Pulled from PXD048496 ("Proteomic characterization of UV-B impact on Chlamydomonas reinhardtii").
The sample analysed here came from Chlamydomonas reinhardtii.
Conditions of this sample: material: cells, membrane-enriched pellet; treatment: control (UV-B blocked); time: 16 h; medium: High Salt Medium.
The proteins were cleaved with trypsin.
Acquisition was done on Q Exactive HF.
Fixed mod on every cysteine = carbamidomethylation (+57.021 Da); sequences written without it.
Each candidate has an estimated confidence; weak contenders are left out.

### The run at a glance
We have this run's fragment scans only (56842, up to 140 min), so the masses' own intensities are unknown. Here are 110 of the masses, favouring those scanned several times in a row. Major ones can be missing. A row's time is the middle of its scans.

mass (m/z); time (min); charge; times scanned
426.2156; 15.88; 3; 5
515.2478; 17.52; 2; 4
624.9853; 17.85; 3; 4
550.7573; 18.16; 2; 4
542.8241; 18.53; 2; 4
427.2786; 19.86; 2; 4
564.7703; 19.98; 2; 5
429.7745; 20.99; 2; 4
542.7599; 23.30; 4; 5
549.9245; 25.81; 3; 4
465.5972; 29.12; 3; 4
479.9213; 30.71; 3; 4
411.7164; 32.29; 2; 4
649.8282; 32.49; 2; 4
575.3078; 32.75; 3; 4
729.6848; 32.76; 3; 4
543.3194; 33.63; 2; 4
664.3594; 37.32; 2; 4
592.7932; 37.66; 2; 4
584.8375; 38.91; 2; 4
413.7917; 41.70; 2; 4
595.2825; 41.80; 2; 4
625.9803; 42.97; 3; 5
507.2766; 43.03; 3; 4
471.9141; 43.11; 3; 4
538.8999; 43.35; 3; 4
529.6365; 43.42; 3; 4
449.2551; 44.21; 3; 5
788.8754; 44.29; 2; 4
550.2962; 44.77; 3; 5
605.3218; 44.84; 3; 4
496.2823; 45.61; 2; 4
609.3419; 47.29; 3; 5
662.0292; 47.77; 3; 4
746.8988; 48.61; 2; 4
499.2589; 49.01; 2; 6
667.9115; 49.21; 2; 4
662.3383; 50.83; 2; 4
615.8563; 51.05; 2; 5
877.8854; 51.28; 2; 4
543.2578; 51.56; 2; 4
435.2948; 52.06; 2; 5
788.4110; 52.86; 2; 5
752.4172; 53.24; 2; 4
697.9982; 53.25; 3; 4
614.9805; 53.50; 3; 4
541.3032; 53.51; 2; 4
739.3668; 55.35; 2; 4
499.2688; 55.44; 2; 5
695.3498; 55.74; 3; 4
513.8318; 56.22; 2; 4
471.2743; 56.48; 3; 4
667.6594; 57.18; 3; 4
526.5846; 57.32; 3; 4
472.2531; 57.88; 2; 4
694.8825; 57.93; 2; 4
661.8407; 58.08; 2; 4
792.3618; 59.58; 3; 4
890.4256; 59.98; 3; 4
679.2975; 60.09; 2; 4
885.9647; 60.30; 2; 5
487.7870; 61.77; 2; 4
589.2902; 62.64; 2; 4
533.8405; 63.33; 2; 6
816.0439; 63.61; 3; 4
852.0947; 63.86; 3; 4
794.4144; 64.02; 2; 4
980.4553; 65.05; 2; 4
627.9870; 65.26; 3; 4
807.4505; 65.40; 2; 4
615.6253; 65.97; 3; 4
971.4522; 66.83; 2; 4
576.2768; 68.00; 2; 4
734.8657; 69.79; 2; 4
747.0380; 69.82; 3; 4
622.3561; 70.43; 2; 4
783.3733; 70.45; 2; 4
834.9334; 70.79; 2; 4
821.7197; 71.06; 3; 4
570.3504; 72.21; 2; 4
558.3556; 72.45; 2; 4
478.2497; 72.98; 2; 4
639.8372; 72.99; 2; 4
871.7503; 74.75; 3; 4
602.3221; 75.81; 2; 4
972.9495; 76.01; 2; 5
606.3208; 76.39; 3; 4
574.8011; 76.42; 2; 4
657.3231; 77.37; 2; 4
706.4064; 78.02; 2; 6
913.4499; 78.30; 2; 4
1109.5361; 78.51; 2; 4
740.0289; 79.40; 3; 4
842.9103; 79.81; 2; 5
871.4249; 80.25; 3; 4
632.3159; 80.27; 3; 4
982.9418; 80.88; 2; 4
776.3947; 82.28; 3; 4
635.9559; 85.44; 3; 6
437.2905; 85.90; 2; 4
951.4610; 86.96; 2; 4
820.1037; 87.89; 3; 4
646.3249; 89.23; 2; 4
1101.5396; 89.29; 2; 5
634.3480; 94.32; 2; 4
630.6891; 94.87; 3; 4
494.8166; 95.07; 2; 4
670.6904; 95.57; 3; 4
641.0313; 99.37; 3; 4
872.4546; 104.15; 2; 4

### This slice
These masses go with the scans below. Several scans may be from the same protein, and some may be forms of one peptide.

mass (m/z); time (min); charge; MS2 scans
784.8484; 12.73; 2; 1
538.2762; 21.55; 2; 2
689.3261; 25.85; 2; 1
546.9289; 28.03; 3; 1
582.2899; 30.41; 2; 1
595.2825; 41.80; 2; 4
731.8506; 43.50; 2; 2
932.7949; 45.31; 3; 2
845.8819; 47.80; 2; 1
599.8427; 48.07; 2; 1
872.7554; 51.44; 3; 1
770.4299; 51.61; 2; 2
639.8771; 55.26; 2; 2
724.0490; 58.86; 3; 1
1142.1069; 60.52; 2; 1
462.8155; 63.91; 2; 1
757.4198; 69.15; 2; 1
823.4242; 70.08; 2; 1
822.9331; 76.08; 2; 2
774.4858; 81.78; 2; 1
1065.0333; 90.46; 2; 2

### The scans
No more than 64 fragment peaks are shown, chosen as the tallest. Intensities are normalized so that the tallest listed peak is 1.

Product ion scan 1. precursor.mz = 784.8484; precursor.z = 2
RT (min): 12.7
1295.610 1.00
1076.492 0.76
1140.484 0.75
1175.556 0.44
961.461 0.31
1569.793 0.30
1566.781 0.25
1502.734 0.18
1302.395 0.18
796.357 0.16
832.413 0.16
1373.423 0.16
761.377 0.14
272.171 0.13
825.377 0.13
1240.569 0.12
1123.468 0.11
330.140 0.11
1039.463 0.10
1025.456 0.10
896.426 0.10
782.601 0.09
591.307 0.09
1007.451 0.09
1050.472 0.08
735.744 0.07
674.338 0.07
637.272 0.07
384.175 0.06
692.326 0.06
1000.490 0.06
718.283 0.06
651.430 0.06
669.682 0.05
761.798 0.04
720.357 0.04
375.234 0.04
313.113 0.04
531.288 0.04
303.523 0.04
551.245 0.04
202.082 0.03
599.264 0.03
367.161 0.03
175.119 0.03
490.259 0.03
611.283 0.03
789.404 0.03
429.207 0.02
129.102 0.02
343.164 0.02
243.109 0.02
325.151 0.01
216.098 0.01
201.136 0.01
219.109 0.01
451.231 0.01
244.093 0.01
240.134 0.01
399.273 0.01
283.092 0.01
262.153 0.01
Assignment: SNQVDEASM[Oxidation]TDLSR - 99%
From: non-specific serine/threonine protein kinase (CHLRE_05g232750v5, Q6UPR2)
Annotated peaks: 1076.492 y10-64, 1140.484 y10, 1175.556 y11-64, 961.461 y9-64, 832.413 y8-64, 761.377 y7-64, 825.377 y7, 1123.468 y10-17, 330.140 b3, 1025.456 y9, 591.307 y5, 1007.451 y9-18, 375.234 y3, 313.113 b3-17, 202.082 b2, 175.119 y1, 490.259 y4, 429.207 b4, 343.164 int. QVD, 262.153 y2

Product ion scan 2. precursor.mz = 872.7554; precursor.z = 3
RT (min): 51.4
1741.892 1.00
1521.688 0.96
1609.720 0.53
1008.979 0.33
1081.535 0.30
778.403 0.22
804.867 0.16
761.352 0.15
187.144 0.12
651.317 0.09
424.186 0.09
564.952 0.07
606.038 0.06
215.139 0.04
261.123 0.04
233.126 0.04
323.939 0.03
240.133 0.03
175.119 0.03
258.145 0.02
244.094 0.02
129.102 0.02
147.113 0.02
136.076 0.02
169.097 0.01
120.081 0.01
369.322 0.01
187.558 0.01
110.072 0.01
Assignment: TIVGTPYYLSPELCEDKPYNEK - 60%
From: non-specific serine/threonine protein kinase (CHLRE_05g232750v5, Q6UPR2), if the peptide is right
Annotated peaks: 1521.688 y12, 778.403 y6, 804.867 y13^2, 761.352 y12^2, 187.144 a2, 424.186 int. PYY, 215.139 b2, 258.145 y2-18, 129.102 y1-18, 147.113 y1, 136.076 immonium Y

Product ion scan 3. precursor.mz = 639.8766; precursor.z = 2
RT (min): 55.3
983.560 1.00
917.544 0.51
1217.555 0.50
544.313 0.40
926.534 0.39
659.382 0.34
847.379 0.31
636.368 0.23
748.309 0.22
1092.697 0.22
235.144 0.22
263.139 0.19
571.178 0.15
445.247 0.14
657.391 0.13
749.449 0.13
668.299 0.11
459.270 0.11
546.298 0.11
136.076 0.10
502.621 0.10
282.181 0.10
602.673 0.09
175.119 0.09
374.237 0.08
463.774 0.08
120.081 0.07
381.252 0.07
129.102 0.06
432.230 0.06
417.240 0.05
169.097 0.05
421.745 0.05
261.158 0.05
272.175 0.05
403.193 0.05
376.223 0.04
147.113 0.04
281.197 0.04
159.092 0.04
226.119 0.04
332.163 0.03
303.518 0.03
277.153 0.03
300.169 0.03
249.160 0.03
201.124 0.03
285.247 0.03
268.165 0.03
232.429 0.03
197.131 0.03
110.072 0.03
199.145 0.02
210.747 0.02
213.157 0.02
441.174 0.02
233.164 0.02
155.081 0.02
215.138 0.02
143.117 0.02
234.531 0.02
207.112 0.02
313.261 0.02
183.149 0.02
Assignment: VYVPAIYVINK - 99%
From: DRG1m (DRG1p, A8HYH7)
Annotated peaks: 917.544 y8, 544.313 int. PAIYV, 636.368 y5, 235.144 a2, 263.139 b2, 445.247 int. PAIY, 657.391 int. PAIYVI, 749.449 y6, 459.270 y8^2, 136.076 immonium Y, 282.181 int. PAI, 374.237 y3, 129.102 y1-18, 261.158 y2, 376.223 int. IYV, 147.113 y1, 268.165 int. VPA

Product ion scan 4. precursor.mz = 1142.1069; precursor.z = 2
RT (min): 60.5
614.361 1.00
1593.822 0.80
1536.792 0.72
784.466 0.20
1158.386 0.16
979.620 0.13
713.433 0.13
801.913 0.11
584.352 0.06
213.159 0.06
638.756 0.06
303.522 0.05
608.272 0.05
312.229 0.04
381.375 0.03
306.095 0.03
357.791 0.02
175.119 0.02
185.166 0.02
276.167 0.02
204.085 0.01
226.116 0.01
Assignment: no reliable match

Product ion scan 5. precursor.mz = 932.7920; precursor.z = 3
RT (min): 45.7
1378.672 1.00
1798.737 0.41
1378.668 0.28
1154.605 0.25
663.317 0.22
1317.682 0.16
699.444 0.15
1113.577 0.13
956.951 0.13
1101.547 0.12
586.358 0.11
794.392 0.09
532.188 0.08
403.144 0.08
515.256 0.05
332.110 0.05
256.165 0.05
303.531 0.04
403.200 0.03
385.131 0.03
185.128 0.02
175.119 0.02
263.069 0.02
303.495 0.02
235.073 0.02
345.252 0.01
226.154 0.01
Assignment: no reliable match

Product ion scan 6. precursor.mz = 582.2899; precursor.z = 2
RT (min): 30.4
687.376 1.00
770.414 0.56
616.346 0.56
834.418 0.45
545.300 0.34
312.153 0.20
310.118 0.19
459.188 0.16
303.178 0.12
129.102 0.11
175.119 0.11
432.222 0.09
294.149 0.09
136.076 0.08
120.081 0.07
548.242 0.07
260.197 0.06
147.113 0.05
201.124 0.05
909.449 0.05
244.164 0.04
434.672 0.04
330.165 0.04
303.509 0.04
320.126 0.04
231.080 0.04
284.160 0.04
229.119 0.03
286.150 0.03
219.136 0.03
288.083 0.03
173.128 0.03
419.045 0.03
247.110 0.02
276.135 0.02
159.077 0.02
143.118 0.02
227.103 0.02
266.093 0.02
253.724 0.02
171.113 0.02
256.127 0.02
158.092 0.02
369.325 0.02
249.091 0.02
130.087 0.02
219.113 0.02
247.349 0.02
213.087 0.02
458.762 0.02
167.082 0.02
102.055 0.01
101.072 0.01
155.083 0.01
Assignment: [Formyl]-SLTM[Oxidation]AALEQR - 90%
From: Citrate synthase (CHLRE_12g514750v5, A8JHC9)
Annotated peaks: 687.376 y6, 770.414 y7-64, 616.346 y5, 834.418 y7, 545.300 y4, 312.153 b3-18, 459.188 b4-18, 303.178 y2, 175.119 y1, 432.222 y3, 548.242 b5, 201.124 a2, 330.165 b3, 320.126 int. TM[Oxidation]A, 231.080 int. TM[Oxidation]-18, 229.119 b2, 286.150 y2-17, 158.092 y1-17, 249.091 int. TM[Oxidation], 102.055 immonium E, 101.072 immonium Q

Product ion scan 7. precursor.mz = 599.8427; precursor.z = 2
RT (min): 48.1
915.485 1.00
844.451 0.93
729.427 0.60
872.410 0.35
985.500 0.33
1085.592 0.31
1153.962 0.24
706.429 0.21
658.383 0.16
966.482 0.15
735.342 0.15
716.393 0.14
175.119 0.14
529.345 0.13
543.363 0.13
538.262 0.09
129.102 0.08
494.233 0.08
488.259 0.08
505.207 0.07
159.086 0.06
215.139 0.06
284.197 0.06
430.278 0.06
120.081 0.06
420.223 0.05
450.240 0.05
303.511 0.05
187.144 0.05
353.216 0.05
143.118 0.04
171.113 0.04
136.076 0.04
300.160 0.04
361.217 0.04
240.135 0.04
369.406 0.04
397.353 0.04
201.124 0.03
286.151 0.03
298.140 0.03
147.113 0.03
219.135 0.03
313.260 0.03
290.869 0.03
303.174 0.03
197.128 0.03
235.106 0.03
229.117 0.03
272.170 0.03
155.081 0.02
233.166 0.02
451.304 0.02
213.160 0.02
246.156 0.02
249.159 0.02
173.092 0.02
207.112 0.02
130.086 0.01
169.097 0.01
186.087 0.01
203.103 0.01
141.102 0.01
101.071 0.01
Assignment: LGLADAELLQR - 99%
From: RAP domain-containing protein (CHLRE_15g640350v5, A0A2K3CWK9)
Annotated peaks: 915.485 y8, 844.451 y7, 729.427 y6, 1085.592 y10, 658.383 y5, 175.119 y1, 529.345 y4, 284.197 b3, 143.118 a2, 171.113 b2, 286.151 y2-17, 303.174 y2, 101.071 immonium Q

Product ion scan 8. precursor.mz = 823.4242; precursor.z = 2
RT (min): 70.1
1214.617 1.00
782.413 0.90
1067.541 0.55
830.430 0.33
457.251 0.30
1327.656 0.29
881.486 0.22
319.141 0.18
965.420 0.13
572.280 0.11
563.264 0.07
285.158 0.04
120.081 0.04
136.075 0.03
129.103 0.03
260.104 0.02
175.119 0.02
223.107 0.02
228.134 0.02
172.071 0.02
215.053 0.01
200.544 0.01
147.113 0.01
Assignment: NGFLFGEVPIN[Deamidated]GQPR - 99%
From: Uncharacterized protein (CHLRE_05g240800v5, A8J843)
Annotated peaks: 1214.617 y11, 782.413 y7, 1067.541 y10, 457.251 y4, 881.486 y8, 319.141 b3, 572.280 y5, 120.081 immonium F, 175.119 y1, 172.071 b2

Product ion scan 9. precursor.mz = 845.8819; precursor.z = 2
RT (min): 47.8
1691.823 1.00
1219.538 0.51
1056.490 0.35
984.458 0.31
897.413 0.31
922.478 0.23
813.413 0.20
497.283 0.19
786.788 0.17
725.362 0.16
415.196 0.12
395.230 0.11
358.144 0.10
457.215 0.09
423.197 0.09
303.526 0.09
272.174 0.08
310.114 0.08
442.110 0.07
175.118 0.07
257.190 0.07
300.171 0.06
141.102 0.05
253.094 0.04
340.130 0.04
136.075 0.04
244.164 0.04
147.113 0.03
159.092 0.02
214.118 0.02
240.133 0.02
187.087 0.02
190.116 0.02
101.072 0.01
Assignment: LWDYQSGDCAVTFK via the M+1 peak - 99%
From: Small-subunit processome Utp12 domain-containing protein (CHLRE_10g438700v5, A0A2K3DAC8)
Annotated peaks: 984.458 y9, 897.413 y8, 725.362 y6, 415.196 b3, 395.230 y3, 272.174 a2, 300.171 b2, 136.075 immonium Y, 147.113 y1, 159.092 immonium W, 101.072 immonium Q

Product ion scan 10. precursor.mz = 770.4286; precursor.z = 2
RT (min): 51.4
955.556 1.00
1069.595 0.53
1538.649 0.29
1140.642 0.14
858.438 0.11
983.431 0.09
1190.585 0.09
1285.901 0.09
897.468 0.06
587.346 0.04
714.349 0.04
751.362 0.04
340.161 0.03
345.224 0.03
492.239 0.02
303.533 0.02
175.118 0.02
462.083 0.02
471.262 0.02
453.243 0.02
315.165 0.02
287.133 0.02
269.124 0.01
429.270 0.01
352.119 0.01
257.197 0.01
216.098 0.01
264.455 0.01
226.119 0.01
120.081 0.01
Assignment: IANTANPGTILEGIR - 90%
From: Transmembrane 9 superfamily member (CHLRE_12g494350v5, A0A2K3D1S0)
Annotated peaks: 955.556 y9, 1069.595 y10, 1140.642 y11, 587.346 y5, 340.161 int. ANPG, 345.224 y3, 175.118 y1, 471.262 b5, 453.243 b5-18, 287.133 int. ANT, 269.124 int. NPG, 216.098 int. NT

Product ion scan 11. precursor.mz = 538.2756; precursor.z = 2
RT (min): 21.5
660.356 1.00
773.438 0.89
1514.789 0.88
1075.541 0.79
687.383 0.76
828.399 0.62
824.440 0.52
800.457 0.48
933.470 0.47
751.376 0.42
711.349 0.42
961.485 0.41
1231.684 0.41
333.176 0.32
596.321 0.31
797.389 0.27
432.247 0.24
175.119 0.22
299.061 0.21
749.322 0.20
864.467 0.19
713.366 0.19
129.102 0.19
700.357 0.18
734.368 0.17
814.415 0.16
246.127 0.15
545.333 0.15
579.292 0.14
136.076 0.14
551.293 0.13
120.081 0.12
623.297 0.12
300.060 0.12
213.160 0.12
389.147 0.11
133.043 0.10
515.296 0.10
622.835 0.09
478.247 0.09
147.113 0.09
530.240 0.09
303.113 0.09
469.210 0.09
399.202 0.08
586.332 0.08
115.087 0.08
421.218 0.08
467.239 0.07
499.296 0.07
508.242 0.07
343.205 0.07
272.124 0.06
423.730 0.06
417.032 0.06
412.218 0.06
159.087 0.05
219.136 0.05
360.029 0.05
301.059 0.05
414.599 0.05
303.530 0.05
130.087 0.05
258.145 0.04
Assignment: AACLDLVGEK - 99%
From: non-specific serine/threonine protein kinase (CHLRE_05g232750v5, Q6UPR2)
Annotated peaks: 660.356 y6, 773.438 y7, 1075.541 prec, 933.470 y8, 333.176 y3, 432.247 y4, 129.102 y1-18, 545.333 y5, 389.147 int. CLD, 133.043 immonium C(cam), 147.113 y1, 303.113 b3, 115.087 a2, 467.239 y8^2, 130.087 y1-17, 258.145 y2-18

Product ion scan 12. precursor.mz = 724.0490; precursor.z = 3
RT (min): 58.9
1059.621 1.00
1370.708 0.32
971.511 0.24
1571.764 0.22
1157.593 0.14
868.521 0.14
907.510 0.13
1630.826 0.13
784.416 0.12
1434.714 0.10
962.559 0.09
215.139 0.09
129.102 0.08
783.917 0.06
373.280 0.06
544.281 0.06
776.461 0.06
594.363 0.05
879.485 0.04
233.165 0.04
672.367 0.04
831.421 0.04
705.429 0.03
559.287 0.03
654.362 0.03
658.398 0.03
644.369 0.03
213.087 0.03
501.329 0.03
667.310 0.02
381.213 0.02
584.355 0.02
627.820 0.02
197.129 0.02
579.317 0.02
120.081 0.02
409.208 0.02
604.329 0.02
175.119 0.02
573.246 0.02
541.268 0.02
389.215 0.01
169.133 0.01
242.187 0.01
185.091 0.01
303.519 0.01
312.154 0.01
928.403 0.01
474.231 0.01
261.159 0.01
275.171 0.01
Assignment: TLLPDPVYNSVSVHM[Oxidation]LVNR - 90%
From: Small ribosomal subunit protein uS7c (rps7, P48267)
Annotated peaks: 1370.708 y12-64, 971.511 y8, 1157.593 y10, 907.510 y8-64, 1630.826 y14, 1434.714 y12, 215.139 b2, 584.355 y5-64, 627.820 y11-17^2, 197.129 b2-18, 579.317 y10^2, 409.208 int. PDPV, 175.119 y1, 312.154 int. DPV, 474.231 int. PVYN

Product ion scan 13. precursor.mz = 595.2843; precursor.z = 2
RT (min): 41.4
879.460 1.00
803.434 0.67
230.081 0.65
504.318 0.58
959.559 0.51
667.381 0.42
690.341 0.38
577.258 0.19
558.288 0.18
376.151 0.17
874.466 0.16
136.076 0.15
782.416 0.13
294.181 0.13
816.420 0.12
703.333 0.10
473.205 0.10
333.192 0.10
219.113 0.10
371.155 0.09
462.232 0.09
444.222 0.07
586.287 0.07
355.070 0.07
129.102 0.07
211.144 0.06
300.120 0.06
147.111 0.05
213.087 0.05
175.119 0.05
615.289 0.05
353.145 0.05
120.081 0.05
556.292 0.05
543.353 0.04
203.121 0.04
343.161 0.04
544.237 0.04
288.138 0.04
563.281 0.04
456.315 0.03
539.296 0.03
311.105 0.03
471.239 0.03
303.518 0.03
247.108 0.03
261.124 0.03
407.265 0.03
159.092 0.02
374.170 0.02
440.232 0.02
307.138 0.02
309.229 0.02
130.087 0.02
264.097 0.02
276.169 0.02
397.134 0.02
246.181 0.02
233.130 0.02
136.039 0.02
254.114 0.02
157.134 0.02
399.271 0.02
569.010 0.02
Assignment: YM[Oxidation]PDYPLFK - 99%
From: Citrate synthase (CHLRE_12g514750v5, A8JHC9)
Annotated peaks: 879.460 y7, 504.318 y4, 667.381 y5, 376.151 int. PDY, 136.076 immonium Y, 294.181 y2, 473.205 int. PDYP, 586.287 int. PDYPL, 129.102 y1-18, 147.111 y1, 120.081 immonium F, 563.281 prec-64^2, 311.105 b2, 247.108 b2-64, 407.265 y3, 440.232 y7^2, 130.087 y1-17, 276.169 y2-18

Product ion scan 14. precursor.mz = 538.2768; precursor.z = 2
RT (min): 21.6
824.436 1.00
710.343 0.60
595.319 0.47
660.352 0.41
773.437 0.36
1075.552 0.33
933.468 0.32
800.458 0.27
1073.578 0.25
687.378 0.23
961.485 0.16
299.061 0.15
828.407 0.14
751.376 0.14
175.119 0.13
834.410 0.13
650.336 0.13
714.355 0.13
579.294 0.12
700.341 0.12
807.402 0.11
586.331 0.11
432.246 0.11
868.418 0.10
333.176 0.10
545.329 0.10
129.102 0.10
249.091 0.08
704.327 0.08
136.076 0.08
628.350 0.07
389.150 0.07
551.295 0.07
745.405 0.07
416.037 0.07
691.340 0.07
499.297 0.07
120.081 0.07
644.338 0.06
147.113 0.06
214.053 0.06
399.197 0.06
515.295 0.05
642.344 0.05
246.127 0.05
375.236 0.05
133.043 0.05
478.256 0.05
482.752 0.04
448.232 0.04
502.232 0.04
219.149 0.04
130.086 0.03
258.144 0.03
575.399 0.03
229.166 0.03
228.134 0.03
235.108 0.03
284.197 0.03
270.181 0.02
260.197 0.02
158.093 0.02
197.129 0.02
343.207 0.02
Same precursor as scan 11 and at about the same time. The peaks in common include that scan's y1, y3, y4, y5, y6, y7 and y8.
Assignment: AACLDLVGEK - 99%
From: non-specific serine/threonine protein kinase (CHLRE_05g232750v5, Q6UPR2)
Annotated peaks: 660.352 y6, 773.437 y7, 933.468 y8, 432.246 y4, 333.176 y3, 545.329 y5, 129.102 y1-18, 147.113 y1, 642.344 y6-18, 133.043 immonium C(cam), 130.086 y1-17, 258.144 y2-18

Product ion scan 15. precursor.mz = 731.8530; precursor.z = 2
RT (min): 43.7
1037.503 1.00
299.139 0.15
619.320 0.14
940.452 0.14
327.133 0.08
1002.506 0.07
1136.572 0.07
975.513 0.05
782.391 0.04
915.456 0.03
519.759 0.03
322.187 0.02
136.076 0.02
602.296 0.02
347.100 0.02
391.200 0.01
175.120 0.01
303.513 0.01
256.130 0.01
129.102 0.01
Assignment: YYVPGTYPAEFR - 99%
From: Transmembrane 9 superfamily member (CHLRE_12g494350v5, A0A2K3D1S0)
Annotated peaks: 1037.503 y9, 299.139 a2, 619.320 y5, 940.452 y8, 327.133 b2, 1136.572 y10, 322.187 y2, 136.076 immonium Y, 602.296 y5-17, 175.120 y1, 256.130 int. PGT

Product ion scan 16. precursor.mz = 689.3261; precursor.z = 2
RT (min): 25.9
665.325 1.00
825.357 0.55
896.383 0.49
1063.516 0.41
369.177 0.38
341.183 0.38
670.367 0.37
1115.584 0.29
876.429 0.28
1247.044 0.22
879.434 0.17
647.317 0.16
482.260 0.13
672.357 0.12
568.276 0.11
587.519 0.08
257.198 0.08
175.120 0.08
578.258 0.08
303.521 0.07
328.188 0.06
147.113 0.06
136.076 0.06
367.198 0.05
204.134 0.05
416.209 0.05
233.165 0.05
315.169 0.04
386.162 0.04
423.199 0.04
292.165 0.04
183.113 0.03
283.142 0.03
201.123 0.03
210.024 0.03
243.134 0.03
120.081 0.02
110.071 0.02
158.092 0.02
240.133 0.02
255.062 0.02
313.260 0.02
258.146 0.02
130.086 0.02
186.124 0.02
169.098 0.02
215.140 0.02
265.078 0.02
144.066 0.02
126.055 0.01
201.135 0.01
Assignment: [Gln->pyro-Glu]-QTGVLACPGGSYGK - 99%
From: Transmembrane 9 superfamily member (CHLRE_12g494350v5, A0A2K3D1S0)
Annotated peaks: 665.325 y7, 825.357 y8, 369.177 b4, 341.183 a4, 647.317 y7-18, 482.260 b5, 568.276 y6, 147.113 y1, 136.076 immonium Y, 367.198 y3, 204.134 y2, 240.133 int. TGV-18, 258.146 int. TGV, 130.086 y1-17, 186.124 y2-18

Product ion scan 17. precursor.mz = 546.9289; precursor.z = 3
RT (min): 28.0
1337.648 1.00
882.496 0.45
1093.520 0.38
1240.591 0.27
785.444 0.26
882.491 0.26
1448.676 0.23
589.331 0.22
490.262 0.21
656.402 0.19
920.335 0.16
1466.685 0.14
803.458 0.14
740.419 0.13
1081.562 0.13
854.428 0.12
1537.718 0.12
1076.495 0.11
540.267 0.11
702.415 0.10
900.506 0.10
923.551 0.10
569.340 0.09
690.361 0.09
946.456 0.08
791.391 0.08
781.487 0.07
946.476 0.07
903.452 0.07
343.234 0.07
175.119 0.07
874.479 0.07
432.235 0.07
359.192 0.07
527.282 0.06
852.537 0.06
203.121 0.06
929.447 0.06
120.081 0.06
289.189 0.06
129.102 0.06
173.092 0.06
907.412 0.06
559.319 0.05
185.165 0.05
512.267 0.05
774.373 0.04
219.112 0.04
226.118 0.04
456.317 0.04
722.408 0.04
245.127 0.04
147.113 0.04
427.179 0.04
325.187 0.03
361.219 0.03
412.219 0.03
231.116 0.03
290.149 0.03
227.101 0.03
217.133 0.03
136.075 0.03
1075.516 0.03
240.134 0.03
Assignment: TAEPFFVEEERER - 99%
From: Small-subunit processome Utp12 domain-containing protein (CHLRE_10g438700v5, A0A2K3DAC8)
Annotated peaks: 1337.648 y10, 1093.520 y8, 1240.591 y9, 1448.676 y11-18, 1466.685 y11, 1537.718 y12, 1076.495 y8-17, 946.456 y7, 175.119 y1, 120.081 immonium F, 173.092 b2, 774.373 b7-18, 1075.516 y8-18
Another precursor seems to contribute: FAALMGAAAAAK/2 at m/z 546.80, with 147.113 y1, 219.112 b2, 289.189 y3, 290.149 b3, 559.319 y7, 690.361 y8, 874.479 y10, 946.476 b11

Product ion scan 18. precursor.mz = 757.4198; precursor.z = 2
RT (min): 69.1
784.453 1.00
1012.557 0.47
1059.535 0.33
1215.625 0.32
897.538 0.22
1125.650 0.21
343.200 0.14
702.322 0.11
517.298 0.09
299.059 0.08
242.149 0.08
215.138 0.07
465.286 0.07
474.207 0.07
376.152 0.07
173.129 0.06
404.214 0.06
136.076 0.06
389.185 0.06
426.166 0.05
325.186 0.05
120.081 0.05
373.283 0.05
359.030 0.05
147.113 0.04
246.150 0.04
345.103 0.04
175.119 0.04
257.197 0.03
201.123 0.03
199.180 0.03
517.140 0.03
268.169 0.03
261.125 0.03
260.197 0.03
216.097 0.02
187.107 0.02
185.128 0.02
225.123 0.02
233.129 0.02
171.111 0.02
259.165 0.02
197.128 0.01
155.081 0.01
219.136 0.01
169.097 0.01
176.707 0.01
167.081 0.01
Assignment: IQM[Oxidation]LDLPGIIEGAK - 99%
From: DRG1m (DRG1p, A8HYH7)
Annotated peaks: 784.453 y8, 1012.557 y10, 897.538 y9, 1125.650 y11, 517.298 y5, 242.149 b2, 376.152 int. M[Oxidation]LD, 404.214 y4, 389.185 b3, 325.186 b3-64, 147.113 y1, 201.123 y2-17, 261.125 int. M[Oxidation]L, 225.123 b2-17, 233.129 int. M[Oxidation]L-28, 171.111 int. GI, 155.081 int. PG

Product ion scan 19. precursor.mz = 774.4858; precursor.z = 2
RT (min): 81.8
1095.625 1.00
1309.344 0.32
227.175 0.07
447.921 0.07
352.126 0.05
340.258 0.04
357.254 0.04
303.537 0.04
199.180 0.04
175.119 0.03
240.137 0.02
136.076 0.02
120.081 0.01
Assignment: LLILGGGPAGVILAQR - 90%
From: FAD/NAD(P)-binding domain-containing protein (CHLRE_12g555803v5, A0A2K3D749)
Annotated peaks: 1095.625 y12, 227.175 b2, 340.258 b3, 199.180 a2, 175.119 y1

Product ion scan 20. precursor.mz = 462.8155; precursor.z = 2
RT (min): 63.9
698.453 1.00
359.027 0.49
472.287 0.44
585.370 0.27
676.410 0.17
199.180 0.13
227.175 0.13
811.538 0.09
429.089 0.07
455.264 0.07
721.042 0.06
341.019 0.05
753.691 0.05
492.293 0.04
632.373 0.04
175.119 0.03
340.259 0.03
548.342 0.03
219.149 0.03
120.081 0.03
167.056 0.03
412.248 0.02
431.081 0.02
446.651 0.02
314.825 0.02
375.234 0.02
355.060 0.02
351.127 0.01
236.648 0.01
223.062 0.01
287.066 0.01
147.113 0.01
Assignment: LLLLPSIR - 99%
From: non-specific serine/threonine protein kinase (CHLRE_05g232750v5, Q6UPR2)
Annotated peaks: 698.453 y6, 472.287 y4, 585.370 y5, 199.180 a2, 227.175 b2, 811.538 y7, 455.264 y4-17, 175.119 y1, 340.259 b3, 375.234 y3, 236.648 y4^2

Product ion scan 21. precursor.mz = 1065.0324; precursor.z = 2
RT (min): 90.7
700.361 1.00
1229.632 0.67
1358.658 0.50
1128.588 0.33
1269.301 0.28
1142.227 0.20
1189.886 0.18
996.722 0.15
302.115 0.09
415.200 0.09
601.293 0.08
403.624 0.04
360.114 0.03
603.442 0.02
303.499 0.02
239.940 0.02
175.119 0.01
Assignment: GIPGM[Oxidation]LWETSLLDPEEGIR - 90%
From: Citrate synthase (CHLRE_12g514750v5, A8JHC9)
Annotated peaks: 700.361 y6, 1229.632 y11, 1128.588 y10, 302.115 int. PGM[Oxidation], 415.200 int. IPGM[Oxidation], 175.119 y1

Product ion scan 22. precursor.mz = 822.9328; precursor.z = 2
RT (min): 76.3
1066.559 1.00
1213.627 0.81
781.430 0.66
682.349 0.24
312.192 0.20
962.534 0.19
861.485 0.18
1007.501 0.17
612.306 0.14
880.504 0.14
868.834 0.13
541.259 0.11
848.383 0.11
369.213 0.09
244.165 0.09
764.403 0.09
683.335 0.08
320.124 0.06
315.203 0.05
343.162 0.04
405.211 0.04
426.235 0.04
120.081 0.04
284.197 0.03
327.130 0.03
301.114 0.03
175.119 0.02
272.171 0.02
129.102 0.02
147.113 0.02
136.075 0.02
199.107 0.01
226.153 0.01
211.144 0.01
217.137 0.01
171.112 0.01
Compared with scan 8, this peptide measures about 0.98 Da lighter. The peaks in common include scan 8's y1. Moved by the same mass: that scan's y7 to 781.430, y8 to 880.504, y10 to 1066.559, y11 to 1213.627.
Assignment: NGFLFGEVPINGQPR - 90%
From: Uncharacterized protein (CHLRE_05g240800v5, A8J843)
Annotated peaks: 1066.559 y10, 1213.627 y11, 781.430 y7, 880.504 y8, 764.403 y7-17, 120.081 immonium F, 175.119 y1, 272.171 y2, 211.144 int. PI

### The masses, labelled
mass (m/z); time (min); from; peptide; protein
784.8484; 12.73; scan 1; SNQVDEASM[Oxidation]TDLSR; non-specific serine/threonine protein kinase (Q6UPR2)
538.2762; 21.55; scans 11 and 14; AACLDLVGEK; non-specific serine/threonine protein kinase (Q6UPR2)
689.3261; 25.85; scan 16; [Gln->pyro-Glu]-QTGVLACPGGSYGK; Transmembrane 9 superfamily member (A0A2K3D1S0)
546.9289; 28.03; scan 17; TAEPFFVEEERER; Small-subunit processome Utp12 domain-containing protein (A0A2K3DAC8)
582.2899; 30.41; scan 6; [Formyl]-SLTM[Oxidation]AALEQR; Citrate synthase (A8JHC9)
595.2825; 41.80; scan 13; YM[Oxidation]PDYPLFK; Citrate synthase (A8JHC9)
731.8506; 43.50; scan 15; YYVPGTYPAEFR; Transmembrane 9 superfamily member (A0A2K3D1S0)
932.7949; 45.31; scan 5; unknown; -
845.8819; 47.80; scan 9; LWDYQSGDCAVTFK via the M+1 peak; Small-subunit processome Utp12 domain-containing protein (A0A2K3DAC8)
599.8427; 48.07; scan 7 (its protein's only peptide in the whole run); LGLADAELLQR; RAP domain-containing protein (A0A2K3CWK9) (rests on one peptide)
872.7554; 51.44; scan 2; TIVGTPYYLSPELCEDKPYNEK (uncertain); non-specific serine/threonine protein kinase (Q6UPR2), if the peptide is right
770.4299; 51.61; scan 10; IANTANPGTILEGIR; Transmembrane 9 superfamily member (A0A2K3D1S0)
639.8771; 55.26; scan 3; VYVPAIYVINK; DRG1p
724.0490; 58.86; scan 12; TLLPDPVYNSVSVHM[Oxidation]LVNR; rps7
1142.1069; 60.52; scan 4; unknown; -
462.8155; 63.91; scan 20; LLLLPSIR; non-specific serine/threonine protein kinase (Q6UPR2)
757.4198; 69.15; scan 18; IQM[Oxidation]LDLPGIIEGAK; DRG1p
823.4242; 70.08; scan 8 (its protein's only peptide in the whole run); NGFLFGEVPIN[Deamidated]GQPR; Uncharacterized protein (A8J843) (rests on one peptide)
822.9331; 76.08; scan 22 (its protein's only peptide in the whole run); NGFLFGEVPINGQPR; Uncharacterized protein (A8J843) (rests on one peptide)
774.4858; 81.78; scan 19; LLILGGGPAGVILAQR; FAD/NAD(P)-binding domain-containing protein (A0A2K3D749)
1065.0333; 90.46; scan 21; GIPGM[Oxidation]LWETSLLDPEEGIR; Citrate synthase (A8JHC9)

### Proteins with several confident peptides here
- Scans 1, 11, 14 and 20: 3 peptides of non-specific serine/threonine protein kinase (CHLRE_05g232750v5, Q6UPR2). These scans cover residues 255-262, 462-471 and 482-495 of its 525 residues. Scan 2 may belong here too.
- Scans 3 and 18: 2 peptides of DRG1m (DRG1p, A8HYH7). These scans cover residues 100-113 and 226-236 of its 355 residues.
- Scans 6, 13 and 21: 3 peptides of Citrate synthase (CHLRE_12g514750v5, A8JHC9). These scans cover residues 78-96, 370-378 and 454-463 of its 469 residues.
- Scans 9 and 17: 2 peptides of Small-subunit processome Utp12 domain-containing protein (CHLRE_10g438700v5, A0A2K3DAC8). These scans cover residues 97-110 and 727-739 of its 963 residues.
- Scans 10, 15 and 16: 3 peptides of Transmembrane 9 superfamily member (CHLRE_12g494350v5, A0A2K3D1S0). These scans cover residues 21-32, 70-84 and 98-111 of its 692 residues.